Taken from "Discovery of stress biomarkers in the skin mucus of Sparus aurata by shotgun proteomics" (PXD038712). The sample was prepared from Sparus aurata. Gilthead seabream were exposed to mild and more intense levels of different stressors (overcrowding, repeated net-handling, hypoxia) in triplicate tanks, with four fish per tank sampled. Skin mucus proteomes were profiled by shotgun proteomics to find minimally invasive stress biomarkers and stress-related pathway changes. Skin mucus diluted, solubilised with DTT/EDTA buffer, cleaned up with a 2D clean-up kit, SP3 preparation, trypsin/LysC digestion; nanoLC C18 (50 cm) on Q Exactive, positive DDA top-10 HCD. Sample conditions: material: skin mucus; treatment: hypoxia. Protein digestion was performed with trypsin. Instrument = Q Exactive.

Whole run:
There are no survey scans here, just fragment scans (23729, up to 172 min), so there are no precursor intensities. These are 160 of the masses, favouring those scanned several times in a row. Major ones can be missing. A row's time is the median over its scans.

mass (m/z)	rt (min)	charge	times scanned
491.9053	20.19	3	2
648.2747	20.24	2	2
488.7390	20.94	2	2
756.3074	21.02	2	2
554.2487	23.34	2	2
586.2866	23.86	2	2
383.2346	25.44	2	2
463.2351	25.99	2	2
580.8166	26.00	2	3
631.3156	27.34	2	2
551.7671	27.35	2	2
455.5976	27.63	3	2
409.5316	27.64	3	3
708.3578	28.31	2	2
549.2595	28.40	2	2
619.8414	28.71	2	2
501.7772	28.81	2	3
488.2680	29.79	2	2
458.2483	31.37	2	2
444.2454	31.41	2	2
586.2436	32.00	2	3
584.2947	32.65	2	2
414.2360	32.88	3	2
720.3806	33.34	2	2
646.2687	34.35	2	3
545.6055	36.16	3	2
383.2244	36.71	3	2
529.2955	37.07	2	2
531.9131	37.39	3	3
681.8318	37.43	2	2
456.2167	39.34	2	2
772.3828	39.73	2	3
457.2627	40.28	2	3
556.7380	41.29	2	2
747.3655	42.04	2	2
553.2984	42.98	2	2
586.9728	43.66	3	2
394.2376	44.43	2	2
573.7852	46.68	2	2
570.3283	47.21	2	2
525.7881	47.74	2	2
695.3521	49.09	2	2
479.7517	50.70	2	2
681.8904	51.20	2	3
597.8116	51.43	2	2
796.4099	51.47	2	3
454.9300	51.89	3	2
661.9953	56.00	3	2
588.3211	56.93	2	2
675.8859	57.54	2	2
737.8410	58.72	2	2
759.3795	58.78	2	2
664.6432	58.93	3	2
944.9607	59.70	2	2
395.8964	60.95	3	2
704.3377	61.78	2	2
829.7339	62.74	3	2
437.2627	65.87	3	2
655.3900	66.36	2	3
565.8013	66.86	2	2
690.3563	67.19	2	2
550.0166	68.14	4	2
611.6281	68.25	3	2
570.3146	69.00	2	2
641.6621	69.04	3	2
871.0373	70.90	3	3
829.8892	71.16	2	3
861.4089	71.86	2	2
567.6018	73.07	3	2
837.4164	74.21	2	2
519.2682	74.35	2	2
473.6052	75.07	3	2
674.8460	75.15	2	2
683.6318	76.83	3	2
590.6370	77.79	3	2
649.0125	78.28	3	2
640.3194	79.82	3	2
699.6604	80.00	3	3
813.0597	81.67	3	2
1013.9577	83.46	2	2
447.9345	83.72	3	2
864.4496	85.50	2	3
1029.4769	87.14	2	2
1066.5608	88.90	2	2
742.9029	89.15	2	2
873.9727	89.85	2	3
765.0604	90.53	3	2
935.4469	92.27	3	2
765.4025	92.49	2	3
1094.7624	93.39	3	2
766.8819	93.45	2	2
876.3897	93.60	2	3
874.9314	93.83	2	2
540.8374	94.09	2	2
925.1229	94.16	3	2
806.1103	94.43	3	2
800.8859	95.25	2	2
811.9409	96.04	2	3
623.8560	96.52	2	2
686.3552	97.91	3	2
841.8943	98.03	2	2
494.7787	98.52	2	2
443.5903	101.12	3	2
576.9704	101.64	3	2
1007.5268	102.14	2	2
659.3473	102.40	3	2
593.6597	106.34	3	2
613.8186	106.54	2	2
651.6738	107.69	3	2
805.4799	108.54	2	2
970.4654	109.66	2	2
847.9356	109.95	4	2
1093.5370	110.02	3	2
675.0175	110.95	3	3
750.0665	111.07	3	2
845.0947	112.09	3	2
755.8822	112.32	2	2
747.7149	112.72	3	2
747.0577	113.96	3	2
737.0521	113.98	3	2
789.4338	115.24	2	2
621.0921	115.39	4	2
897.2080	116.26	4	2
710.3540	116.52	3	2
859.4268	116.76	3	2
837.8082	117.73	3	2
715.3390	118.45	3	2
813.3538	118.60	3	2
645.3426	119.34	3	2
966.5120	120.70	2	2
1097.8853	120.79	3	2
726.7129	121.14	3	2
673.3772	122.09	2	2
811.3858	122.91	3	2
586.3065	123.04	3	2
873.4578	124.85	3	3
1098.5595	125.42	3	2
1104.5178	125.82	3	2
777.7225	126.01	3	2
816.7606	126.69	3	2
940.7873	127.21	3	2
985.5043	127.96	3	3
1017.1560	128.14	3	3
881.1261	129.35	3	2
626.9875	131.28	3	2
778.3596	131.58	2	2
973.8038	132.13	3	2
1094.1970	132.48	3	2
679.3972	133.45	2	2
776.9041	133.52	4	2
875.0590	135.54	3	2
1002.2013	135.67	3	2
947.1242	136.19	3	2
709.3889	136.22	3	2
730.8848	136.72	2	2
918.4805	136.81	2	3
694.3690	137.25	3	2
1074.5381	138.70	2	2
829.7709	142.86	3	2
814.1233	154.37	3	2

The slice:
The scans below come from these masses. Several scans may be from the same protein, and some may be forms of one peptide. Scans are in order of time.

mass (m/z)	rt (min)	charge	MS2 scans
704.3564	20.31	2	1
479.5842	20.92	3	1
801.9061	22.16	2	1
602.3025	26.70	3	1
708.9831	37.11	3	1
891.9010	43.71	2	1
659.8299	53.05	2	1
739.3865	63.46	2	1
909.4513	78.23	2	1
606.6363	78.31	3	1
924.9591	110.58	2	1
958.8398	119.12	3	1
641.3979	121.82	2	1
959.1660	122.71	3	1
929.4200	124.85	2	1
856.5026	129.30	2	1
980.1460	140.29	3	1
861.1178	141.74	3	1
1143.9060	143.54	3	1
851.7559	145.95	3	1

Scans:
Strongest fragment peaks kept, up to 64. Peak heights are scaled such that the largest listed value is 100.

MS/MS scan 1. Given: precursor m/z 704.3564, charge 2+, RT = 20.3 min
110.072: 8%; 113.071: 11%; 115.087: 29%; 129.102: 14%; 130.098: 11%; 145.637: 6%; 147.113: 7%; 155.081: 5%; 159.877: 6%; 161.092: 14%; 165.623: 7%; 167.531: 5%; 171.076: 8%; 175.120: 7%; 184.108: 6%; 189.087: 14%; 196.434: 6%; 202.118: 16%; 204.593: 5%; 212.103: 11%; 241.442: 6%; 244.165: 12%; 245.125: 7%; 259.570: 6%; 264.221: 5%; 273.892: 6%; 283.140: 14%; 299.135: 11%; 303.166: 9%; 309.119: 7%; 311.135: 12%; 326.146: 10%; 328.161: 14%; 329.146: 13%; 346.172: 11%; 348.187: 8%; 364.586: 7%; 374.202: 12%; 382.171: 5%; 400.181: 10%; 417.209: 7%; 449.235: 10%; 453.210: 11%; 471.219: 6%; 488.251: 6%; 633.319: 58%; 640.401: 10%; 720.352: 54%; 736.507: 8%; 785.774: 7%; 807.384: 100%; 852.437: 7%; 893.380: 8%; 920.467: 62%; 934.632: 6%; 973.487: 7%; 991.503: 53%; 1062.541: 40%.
Marked peaks:
mz,ion
129.102,y1-H2O
147.113,y1
161.092,a2
171.076,b2-H2O
189.087,b2
245.125,SR(cit) internal
328.161,b3-H2O
329.146,b3-NH3
346.172,b3
348.187,y4
400.181,b4-NH3
417.209,b4
449.235,y5
471.219,b5-NH3
488.251,b5
633.319,y7
720.352,y8
807.384,y9
920.467,y10
973.487,y11-H2O
991.503,y11
1062.541,y12
Best hit: TSR(cit)AALSSPSTGGSK
Match confidence: 90%
Protein: Connector enhancer of kinase suppressor of Ras 1 (cnksr1, A0A671VAN0)

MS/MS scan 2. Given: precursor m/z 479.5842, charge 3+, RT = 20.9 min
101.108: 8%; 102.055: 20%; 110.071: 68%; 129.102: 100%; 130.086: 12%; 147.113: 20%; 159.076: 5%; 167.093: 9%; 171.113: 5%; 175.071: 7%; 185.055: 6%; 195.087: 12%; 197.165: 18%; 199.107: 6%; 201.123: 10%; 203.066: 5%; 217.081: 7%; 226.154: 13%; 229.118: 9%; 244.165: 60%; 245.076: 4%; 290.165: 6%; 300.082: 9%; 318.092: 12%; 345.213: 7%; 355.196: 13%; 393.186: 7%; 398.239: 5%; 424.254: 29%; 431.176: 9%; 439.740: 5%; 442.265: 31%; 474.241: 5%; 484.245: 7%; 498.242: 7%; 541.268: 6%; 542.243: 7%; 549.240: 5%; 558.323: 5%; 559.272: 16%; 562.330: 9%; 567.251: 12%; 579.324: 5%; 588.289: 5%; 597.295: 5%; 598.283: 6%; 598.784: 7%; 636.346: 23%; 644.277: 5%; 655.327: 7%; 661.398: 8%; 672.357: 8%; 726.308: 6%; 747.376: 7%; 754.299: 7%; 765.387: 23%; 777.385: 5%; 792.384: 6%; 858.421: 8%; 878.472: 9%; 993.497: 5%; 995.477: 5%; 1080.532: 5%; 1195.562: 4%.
Marked peaks:
mz,ion
101.108,a1
102.055,immonium E
110.071,immonium H
129.102,y1-H2O
130.086,y1-NH3
147.113,y1
167.093,GH-CO internal
171.113,PT-CO internal
175.071,DS-CO internal
185.055,DS-H2O internal
195.087,GH internal
199.107,PT internal
201.123,ID-CO internal
203.066,DS internal
226.154,y2-H2O
229.118,ID internal
244.165,y2
290.165,y5++
300.082,DSD-H2O internal
318.092,DSD internal
345.213,y3
393.186,GHPT internal
424.254,y4-H2O
431.176,IDSD internal
439.740,y8++
442.265,y4
498.242,b9++
542.243,b5-NH3
559.272,b5
579.324,y5
588.289,b11-H2O++
597.295,b11++
598.283,y11++
598.784,y11++ iso1
636.346,y6
655.327,b6-NH3
672.357,b6
747.376,y7-H2O
765.387,y7
858.421,b8
878.472,y8
993.497,y9
995.477,b9
1080.532,y10
1195.562,y11
Best hit: KIDSDLEGHPTPK
Match confidence: 99%
Protein: Transketolase (TKTL2, A0A671UQV0)

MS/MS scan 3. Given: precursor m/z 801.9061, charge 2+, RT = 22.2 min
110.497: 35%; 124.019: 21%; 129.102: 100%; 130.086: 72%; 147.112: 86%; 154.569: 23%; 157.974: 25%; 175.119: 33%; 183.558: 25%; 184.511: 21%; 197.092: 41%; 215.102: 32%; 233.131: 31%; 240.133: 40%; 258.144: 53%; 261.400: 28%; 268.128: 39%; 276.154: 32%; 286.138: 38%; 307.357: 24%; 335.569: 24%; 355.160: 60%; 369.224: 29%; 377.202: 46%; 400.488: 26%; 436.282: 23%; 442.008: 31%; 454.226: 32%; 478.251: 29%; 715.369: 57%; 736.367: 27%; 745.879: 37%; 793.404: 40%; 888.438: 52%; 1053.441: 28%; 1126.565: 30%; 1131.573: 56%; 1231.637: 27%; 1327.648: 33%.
Marked peaks:
mz,ion
129.102,y1-H2O
130.086,y1-NH3
147.112,y1
197.092,b2-H2O
215.102,b2
258.144,a3
268.128,b3-H2O
276.154,y2
286.138,b3
355.160,b4-H2O
377.202,y3
454.226,b5-H2O
478.251,y4
715.369,b7
888.438,y9
1131.573,y11
1327.648,b14
Best hit: (ac)-ATASVSRPGGAQTTEK
Match confidence: 99%
Protein: E3 ubiquitin-protein ligase (wwp2, A0A671XRR2)

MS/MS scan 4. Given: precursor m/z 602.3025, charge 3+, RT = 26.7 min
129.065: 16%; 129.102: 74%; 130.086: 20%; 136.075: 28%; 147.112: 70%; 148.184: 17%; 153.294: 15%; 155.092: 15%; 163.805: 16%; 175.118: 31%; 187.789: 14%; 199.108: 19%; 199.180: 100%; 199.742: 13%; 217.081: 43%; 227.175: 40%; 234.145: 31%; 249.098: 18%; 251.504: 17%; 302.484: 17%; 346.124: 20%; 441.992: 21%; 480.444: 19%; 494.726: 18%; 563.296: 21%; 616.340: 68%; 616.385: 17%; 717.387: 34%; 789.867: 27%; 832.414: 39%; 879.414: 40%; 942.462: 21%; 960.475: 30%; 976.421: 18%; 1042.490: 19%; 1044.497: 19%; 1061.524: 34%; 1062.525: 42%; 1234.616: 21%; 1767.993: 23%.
Marked peaks:
mz,ion
175.118,y1
199.180,a2
227.175,b2
346.124,TDE internal
616.340,y5
717.387,y6
789.867,y14++
832.414,y7
942.462,y8-H2O
960.475,y8
1044.497,y9-NH3
1061.524,y9
1062.525,y9 iso1
Best hit: LITDETATQDTPSEKR
Match confidence: 90%
Protein: Poly [ADP-ribose] polymerase (parp14rs1, A0A671VZ19)

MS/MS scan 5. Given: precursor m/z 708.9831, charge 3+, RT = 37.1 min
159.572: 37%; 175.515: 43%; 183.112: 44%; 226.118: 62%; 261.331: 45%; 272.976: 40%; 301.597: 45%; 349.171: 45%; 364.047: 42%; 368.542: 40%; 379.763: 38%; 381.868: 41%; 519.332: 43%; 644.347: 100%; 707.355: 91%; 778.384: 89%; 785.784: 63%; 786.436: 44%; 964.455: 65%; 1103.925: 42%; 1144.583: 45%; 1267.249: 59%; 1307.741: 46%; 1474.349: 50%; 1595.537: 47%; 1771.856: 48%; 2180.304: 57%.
Marked peaks:
mz,ion
349.171,y3
707.355,y7
778.384,y8
964.455,y10
Best hit: AAVC(cam)ADTQTNEDAASGTLSDK
Match confidence: 60%
Alternatives: something unlisted, probability 40%
Protein: Beta/gamma crystallin 'Greek key' domain-containing protein (A0A671WJC7), if the peptide is right

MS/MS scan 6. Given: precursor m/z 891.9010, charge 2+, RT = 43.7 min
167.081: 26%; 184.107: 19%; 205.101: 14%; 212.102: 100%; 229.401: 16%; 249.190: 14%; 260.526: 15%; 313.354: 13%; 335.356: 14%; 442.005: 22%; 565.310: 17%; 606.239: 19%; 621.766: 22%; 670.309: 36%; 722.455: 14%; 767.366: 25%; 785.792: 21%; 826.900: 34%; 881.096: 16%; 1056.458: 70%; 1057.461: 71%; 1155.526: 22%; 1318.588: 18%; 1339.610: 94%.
Marked peaks:
mz,ion
205.101,a2
565.310,y4
670.309,y12++
767.366,y6
1056.458,y9
1057.461,y9 iso1
1155.526,y10
1339.610,y12
Best hit: MTPNP(ox)AVSSDSDVQYR
Match confidence: 65%
Alternatives: M(ox)TPNPAVSSDSDVQYR, probability 20%
Protein: Trifunctional enzyme subunit alpha, mitochondrial (HADHA, A0A671Z208)

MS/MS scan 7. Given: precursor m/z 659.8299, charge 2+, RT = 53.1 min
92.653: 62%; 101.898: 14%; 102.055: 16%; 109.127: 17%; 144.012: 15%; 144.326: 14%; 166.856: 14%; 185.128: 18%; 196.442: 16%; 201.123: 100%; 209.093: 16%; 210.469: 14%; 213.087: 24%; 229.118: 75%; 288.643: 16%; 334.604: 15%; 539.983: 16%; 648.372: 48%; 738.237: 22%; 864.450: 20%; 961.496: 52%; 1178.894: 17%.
Marked peaks:
mz,ion
102.055,immonium E
201.123,a2
213.087,PD internal
229.118,b2
648.372,y6
864.450,y8
961.496,y9
Best hit: VEEPDTPSFVAK
Match confidence: 90%
Protein: Zinc finger protein 185 with LIM domain (znf185, A0A671VRK1)

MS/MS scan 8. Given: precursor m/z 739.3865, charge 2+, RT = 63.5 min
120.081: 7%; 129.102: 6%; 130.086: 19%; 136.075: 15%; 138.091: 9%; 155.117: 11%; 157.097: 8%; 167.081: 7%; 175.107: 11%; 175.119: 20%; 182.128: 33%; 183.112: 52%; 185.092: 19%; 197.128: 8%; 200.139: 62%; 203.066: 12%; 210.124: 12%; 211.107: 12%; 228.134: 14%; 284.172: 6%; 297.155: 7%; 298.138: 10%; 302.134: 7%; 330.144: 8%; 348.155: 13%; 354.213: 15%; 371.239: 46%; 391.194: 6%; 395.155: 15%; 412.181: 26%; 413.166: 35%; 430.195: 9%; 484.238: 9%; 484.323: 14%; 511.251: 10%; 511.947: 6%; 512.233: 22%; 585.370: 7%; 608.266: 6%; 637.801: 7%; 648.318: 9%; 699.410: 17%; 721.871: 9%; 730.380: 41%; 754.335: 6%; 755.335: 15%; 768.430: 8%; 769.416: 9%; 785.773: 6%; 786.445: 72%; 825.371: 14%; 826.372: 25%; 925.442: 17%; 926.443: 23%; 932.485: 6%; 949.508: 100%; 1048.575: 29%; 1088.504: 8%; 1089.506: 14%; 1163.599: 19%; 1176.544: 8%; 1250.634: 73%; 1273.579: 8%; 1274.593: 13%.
Marked peaks:
mz,ion
136.075,immonium Y
175.119,y1
197.128,PV internal
200.139,a2
203.066,SD internal
210.124,b2-H2O
211.107,b2-NH3
228.134,b2
297.155,b3-H2O
298.138,b3-NH3
302.134,VSD internal
354.213,y3-NH3
371.239,y3
412.181,b4-H2O
413.166,b4-NH3
430.195,b4
484.323,y4
511.251,b5-H2O
512.233,b5-NH3
585.370,y5
699.410,y6
730.380,p-H2O++
768.430,y7-H2O
769.416,y7-NH3
786.445,y7
932.485,y8-NH3
949.508,y8
1048.575,y9
1163.599,y10
1250.634,y11
Best hit: QVSDVYSNTLPVR
Match confidence: 99%
Protein: BAR/IMD domain-containing adapter protein 2 (BAIAP2, A0A671Z0D5)

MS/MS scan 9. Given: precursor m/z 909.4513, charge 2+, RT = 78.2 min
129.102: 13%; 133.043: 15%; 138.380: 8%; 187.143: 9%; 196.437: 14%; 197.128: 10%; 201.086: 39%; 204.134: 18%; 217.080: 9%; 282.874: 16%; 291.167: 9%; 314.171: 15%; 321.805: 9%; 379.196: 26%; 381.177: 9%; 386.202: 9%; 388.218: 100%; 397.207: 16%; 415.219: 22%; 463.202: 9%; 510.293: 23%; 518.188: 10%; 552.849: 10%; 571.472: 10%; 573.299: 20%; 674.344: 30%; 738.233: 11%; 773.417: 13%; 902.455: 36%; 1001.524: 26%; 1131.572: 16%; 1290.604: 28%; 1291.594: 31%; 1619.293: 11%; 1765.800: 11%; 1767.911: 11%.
Marked peaks:
mz,ion
129.102,y1-H2O
133.043,immonium C(cam)
201.086,b2
204.134,y2
291.167,y3
314.171,b3
386.202,VTGQ internal
388.218,y4
397.207,b4-H2O
415.219,b4
510.293,b5-H2O
518.188,C(cam)EVE internal
573.299,y6
674.344,y7
773.417,y8
902.455,y9
1001.524,y10
1290.604,y12
Best hit: EALTLC(cam)EVEVTGQPSGK
Match confidence: 99%
Protein: Fucolectin tachylectin-4 pentraxin-1 domain-containing protein (A0A671XPW7)

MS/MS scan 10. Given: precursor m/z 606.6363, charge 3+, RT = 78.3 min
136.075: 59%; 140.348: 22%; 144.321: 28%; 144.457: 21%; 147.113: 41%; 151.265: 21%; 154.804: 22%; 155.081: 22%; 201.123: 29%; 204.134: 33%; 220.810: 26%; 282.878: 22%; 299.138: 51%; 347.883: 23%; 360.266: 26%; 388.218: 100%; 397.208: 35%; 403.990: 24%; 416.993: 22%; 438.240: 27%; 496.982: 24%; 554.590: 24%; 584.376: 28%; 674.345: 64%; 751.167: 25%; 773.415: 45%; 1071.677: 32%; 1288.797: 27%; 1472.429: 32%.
The same neutral mass as scan 9, at another charge and at about the same time. Shared peaks include that scan's y2, y4, y7 and y8.
Marked peaks:
mz,ion
147.113,y1
204.134,y2
388.218,y4
397.208,b4-H2O
674.345,y7
773.415,y8
Best hit: EALTLC(cam)EVEVTGQPSGK
Match confidence: 90%
Protein: Fucolectin tachylectin-4 pentraxin-1 domain-containing protein (A0A671XPW7)

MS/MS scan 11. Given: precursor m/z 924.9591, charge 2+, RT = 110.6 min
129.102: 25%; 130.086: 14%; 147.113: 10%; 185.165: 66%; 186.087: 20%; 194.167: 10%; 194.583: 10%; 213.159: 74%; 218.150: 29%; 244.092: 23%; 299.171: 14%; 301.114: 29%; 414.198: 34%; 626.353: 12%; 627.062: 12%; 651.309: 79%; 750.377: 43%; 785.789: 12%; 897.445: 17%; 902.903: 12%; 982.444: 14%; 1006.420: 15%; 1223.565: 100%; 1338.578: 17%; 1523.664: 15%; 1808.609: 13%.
Marked peaks: no assignments
Best hit: not identified

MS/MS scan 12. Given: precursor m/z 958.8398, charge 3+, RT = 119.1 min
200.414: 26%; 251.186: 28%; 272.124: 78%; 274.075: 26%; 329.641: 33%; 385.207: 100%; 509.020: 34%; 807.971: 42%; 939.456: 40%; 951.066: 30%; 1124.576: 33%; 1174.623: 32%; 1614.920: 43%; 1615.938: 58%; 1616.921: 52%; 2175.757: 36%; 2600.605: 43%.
Marked peaks:
mz,ion
272.124,b3
385.207,b4
807.971,y15++
1614.920,y15
Best hit: AAELIASC(cam)AQNMPQVQLHLLSNGALPK
Match confidence: 60%
Alternatives: something unlisted, probability 40%
Protein: Hsp70-binding protein 1 (HSPBP1, A0A671VRU3), if the peptide is right

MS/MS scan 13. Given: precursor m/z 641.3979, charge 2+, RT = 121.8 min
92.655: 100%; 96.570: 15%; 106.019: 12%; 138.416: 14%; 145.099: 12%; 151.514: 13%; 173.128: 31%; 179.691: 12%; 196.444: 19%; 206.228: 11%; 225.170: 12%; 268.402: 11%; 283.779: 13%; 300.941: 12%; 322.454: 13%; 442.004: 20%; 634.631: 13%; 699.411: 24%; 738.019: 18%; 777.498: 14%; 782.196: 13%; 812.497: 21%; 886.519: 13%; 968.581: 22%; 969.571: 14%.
Marked peaks:
mz,ion
173.128,a2
699.411,y6
812.497,y7
968.581,y9
Best hit: TVLGVLNLPLSR
Match confidence: 90%
Protein: Extended synaptotagmin-3 (esyt3, A0A671W049)

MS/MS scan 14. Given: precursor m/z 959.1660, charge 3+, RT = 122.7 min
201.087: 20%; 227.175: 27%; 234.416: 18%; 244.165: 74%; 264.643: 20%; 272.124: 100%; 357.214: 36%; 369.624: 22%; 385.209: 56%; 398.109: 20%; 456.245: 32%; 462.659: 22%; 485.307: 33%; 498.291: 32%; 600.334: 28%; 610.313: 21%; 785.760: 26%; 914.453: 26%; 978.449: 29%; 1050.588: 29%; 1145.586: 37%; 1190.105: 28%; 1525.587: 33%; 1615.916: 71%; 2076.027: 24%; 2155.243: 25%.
Marked peaks:
mz,ion
201.087,AE internal
227.175,LI internal
244.165,y2
272.124,b3
357.214,a4
385.209,b4
485.307,y5
498.291,b5
600.334,y6
1050.588,y10
1615.916,y15
2076.027,b19
Best hit: AAELIASC(cam)AQNMPQVQLHLLSN(deam)GALPK
Match confidence: 90%
Protein: Hsp70-binding protein 1 (HSPBP1, A0A671VRU3)

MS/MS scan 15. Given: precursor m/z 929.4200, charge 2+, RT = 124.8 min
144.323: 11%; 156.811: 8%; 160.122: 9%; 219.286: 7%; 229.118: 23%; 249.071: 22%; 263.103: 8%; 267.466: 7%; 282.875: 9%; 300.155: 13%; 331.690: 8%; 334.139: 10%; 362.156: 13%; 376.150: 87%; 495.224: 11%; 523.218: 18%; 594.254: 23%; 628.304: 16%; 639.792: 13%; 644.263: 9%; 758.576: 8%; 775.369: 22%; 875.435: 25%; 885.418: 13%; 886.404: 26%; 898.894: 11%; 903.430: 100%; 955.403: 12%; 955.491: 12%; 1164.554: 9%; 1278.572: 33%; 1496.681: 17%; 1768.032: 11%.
Marked peaks:
mz,ion
229.118,LD internal
249.071,y2
263.103,DF internal
300.155,ALD internal
334.139,DFA internal
362.156,y3
376.150,PYD internal
523.218,PYDF internal
594.254,PYDFA internal
628.304,b5
639.792,b10++
775.369,b6
875.435,a7
885.418,b7-H2O
886.404,b7-NH3
903.430,b7
955.403,y8
1278.572,b10
1496.681,b12
Best hit: QLRDDFQPYDFALDD
Match confidence: 90%
Protein: CWF19-like protein 1 (CWF19L1, A0A671YAG3)

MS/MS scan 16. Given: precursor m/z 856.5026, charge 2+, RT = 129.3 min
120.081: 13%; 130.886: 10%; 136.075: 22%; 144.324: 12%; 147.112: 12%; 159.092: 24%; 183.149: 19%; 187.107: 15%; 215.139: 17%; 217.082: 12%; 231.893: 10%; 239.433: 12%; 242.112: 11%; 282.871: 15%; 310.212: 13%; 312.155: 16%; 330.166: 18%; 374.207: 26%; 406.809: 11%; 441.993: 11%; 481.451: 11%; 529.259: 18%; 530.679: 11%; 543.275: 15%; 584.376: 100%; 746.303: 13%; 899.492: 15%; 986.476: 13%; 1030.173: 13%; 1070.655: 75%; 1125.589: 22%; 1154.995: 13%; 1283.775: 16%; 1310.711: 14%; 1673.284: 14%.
Marked peaks:
mz,ion
136.075,immonium Y
147.112,y1
215.139,b2
217.082,TD internal
310.212,PLV internal
312.155,b3-H2O
330.166,b3
374.207,PYL internal
543.275,b6
584.376,y5
1070.655,y9
1283.775,y12
Best hit: ITDVGGVPYLIPLVQK
Match confidence: 90%
Protein: Chromosome 11 open reading frame 54 (C11orf54, A0A671U1P1)

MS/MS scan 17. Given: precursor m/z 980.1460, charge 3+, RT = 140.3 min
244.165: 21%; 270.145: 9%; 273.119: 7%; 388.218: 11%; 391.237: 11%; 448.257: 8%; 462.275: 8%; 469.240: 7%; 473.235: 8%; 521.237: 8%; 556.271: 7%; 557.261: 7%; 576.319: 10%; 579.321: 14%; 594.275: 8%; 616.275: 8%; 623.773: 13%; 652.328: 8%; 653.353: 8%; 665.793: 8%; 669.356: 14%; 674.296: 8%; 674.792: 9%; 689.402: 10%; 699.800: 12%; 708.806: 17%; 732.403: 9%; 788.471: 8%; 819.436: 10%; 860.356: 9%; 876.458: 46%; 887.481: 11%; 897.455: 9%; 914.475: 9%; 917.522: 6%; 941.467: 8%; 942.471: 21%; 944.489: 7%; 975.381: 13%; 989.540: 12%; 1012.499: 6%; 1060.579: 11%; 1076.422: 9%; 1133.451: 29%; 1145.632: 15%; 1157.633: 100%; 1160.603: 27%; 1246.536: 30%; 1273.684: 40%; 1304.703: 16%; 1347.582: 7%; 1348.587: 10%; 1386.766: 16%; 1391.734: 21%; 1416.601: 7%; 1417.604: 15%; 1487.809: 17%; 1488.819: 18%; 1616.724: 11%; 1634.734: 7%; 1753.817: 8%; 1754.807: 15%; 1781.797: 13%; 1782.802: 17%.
Marked peaks:
mz,ion
244.165,y2
391.237,y3
448.257,y4
579.321,y12++
623.773,b11++
674.296,b12++
674.792,b12++ iso1
708.806,b13-H2O++
732.403,y7
819.436,y8
860.356,b7
876.458,y9
975.381,b8
989.540,y10
1060.579,y11
1076.422,b9
1133.451,b10
1157.633,y12
1246.536,b11
1304.703,y13
1347.582,b12
1348.587,b12 iso1
1391.734,y14
1416.601,b13-H2O
1616.724,b15-H2O
1634.734,b15
1753.817,a16
1754.807,a16 iso1
1781.797,b16
1782.802,b16 iso1
Best hit: DC(cam)LDRAEDTGLTSISFPAIGSGNLGFPK
Match confidence: 99%
Protein: Poly [ADP-ribose] polymerase (parp14rs1, A0A671VZ19) (or a close relative)

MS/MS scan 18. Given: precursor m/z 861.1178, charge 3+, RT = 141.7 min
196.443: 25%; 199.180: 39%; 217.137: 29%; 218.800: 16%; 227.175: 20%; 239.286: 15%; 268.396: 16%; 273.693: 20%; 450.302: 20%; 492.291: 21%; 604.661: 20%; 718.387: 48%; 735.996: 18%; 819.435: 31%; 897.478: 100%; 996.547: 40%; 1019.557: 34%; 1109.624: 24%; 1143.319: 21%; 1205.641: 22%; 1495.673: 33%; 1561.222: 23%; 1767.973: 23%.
Marked peaks:
mz,ion
492.291,y4
718.387,y6
819.435,y7
1019.557,y9
1205.641,y10
Best hit: VGLSPEPNNQVQLWSITPEGFIR
Match confidence: 60%
Alternatives: something unlisted, probability 40%
Protein: Beta/gamma crystallin 'Greek key' domain-containing protein (A0A671WJC7), if the peptide is right

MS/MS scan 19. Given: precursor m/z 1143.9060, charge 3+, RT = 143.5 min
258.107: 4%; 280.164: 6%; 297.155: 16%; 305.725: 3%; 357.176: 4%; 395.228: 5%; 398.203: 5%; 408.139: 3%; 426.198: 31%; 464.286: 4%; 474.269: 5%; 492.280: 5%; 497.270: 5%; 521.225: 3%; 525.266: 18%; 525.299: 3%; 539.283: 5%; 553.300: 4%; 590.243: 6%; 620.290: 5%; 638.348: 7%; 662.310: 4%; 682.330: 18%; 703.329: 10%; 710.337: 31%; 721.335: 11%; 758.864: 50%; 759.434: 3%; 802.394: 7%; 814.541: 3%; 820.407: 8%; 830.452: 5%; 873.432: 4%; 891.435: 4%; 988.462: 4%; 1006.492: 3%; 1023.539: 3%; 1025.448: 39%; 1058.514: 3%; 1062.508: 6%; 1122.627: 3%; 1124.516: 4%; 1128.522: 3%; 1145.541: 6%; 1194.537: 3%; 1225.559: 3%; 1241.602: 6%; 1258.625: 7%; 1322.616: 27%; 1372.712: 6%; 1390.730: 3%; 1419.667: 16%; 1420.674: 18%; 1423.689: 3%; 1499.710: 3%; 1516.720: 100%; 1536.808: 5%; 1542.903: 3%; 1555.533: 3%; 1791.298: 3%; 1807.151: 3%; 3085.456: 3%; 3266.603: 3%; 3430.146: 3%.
Marked peaks:
mz,ion
258.107,QE internal
297.155,PAQ internal
357.176,QEV internal
395.228,PPTV internal
408.139,YDE internal
426.198,PAQE internal
492.280,PPPTV internal
521.225,YDEL internal
525.266,PAQEV internal
590.243,b5-H2O
682.330,y5
703.329,b6-H2O
710.337,y12++
721.335,b6
758.864,y13++
802.394,b7-H2O
820.407,b7
873.432,b8-H2O
891.435,b8
988.462,b9-NH3
1025.448,y8
1062.508,b10
1124.516,y9
1145.541,b11-H2O
1225.559,y10
1258.625,b12-H2O
1322.616,y11
1419.667,y12
1420.674,y12 iso1
1516.720,y13
Best hit: TVYDELVANGTIIPAQEVPPPTVPMDYSWAR
Match confidence: 90%
Protein: ATP-citrate synthase (ACLY, A0A671Y113)

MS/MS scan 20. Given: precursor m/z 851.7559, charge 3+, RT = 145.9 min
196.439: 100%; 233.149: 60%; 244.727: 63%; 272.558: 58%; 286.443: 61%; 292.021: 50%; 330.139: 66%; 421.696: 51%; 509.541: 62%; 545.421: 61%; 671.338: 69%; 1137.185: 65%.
Marked peaks:
mz,ion
233.149,y2
330.139,b3
671.338,b6
Best hit: NSQLEVPYTYLIPNQMENSVTI
Match confidence: 60%
Alternatives: something unlisted, probability 40%
Protein: Si:dkey-17e16.9 (LOC115573718, A0A671WXM6), if the peptide is right

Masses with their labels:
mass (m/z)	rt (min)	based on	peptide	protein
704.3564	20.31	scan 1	TSR(cit)AALSSPSTGGSK	cnksr1
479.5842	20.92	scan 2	KIDSDLEGHPTPK	TKTL2
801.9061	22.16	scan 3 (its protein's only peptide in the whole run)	(ac)-ATASVSRPGGAQTTEK	wwp2 (rests on one peptide)
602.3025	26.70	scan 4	LITDETATQDTPSEKR	parp14rs1
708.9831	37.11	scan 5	AAVC(cam)ADTQTNEDAASGTLSDK (uncertain)	Beta/gamma crystallin 'Greek key' domain-containing protein (A0A671WJC7), if the peptide is right
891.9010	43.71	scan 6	MTPNP(ox)AVSSDSDVQYR (site uncertain)	HADHA
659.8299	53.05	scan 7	VEEPDTPSFVAK	znf185
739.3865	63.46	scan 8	QVSDVYSNTLPVR	BAIAP2
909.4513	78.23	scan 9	EALTLC(cam)EVEVTGQPSGK	Fucolectin tachylectin-4 pentraxin-1 domain-containing protein (A0A671XPW7)
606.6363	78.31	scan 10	EALTLC(cam)EVEVTGQPSGK	Fucolectin tachylectin-4 pentraxin-1 domain-containing protein (A0A671XPW7)
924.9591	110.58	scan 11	unknown	-
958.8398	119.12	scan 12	AAELIASC(cam)AQNMPQVQLHLLSNGALPK (uncertain)	HSPBP1, if the peptide is right
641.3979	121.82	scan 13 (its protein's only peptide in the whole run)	TVLGVLNLPLSR	esyt3 (rests on one peptide)
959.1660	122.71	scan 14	AAELIASC(cam)AQNMPQVQLHLLSN(deam)GALPK	HSPBP1
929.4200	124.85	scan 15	QLRDDFQPYDFALDD	CWF19L1
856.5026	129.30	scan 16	ITDVGGVPYLIPLVQK	C11orf54
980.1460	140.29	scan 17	DC(cam)LDRAEDTGLTSISFPAIGSGNLGFPK	parp14rs1 (or a close relative)
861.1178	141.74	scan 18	VGLSPEPNNQVQLWSITPEGFIR (uncertain)	Beta/gamma crystallin 'Greek key' domain-containing protein (A0A671WJC7), if the peptide is right
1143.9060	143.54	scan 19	TVYDELVANGTIIPAQEVPPPTVPMDYSWAR	ACLY
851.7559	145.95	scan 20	NSQLEVPYTYLIPNQMENSVTI (uncertain)	Si:dkey-17e16.9 (A0A671WXM6), if the peptide is right

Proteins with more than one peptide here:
- Scans 4 and 17: 2 peptides of Poly [ADP-ribose] polymerase (parp14rs1, A0A671VZ19). These scans cover residues 84-99 and 1092-1119 of its 1783 residues. 1 of the peptides could also come from a close relative.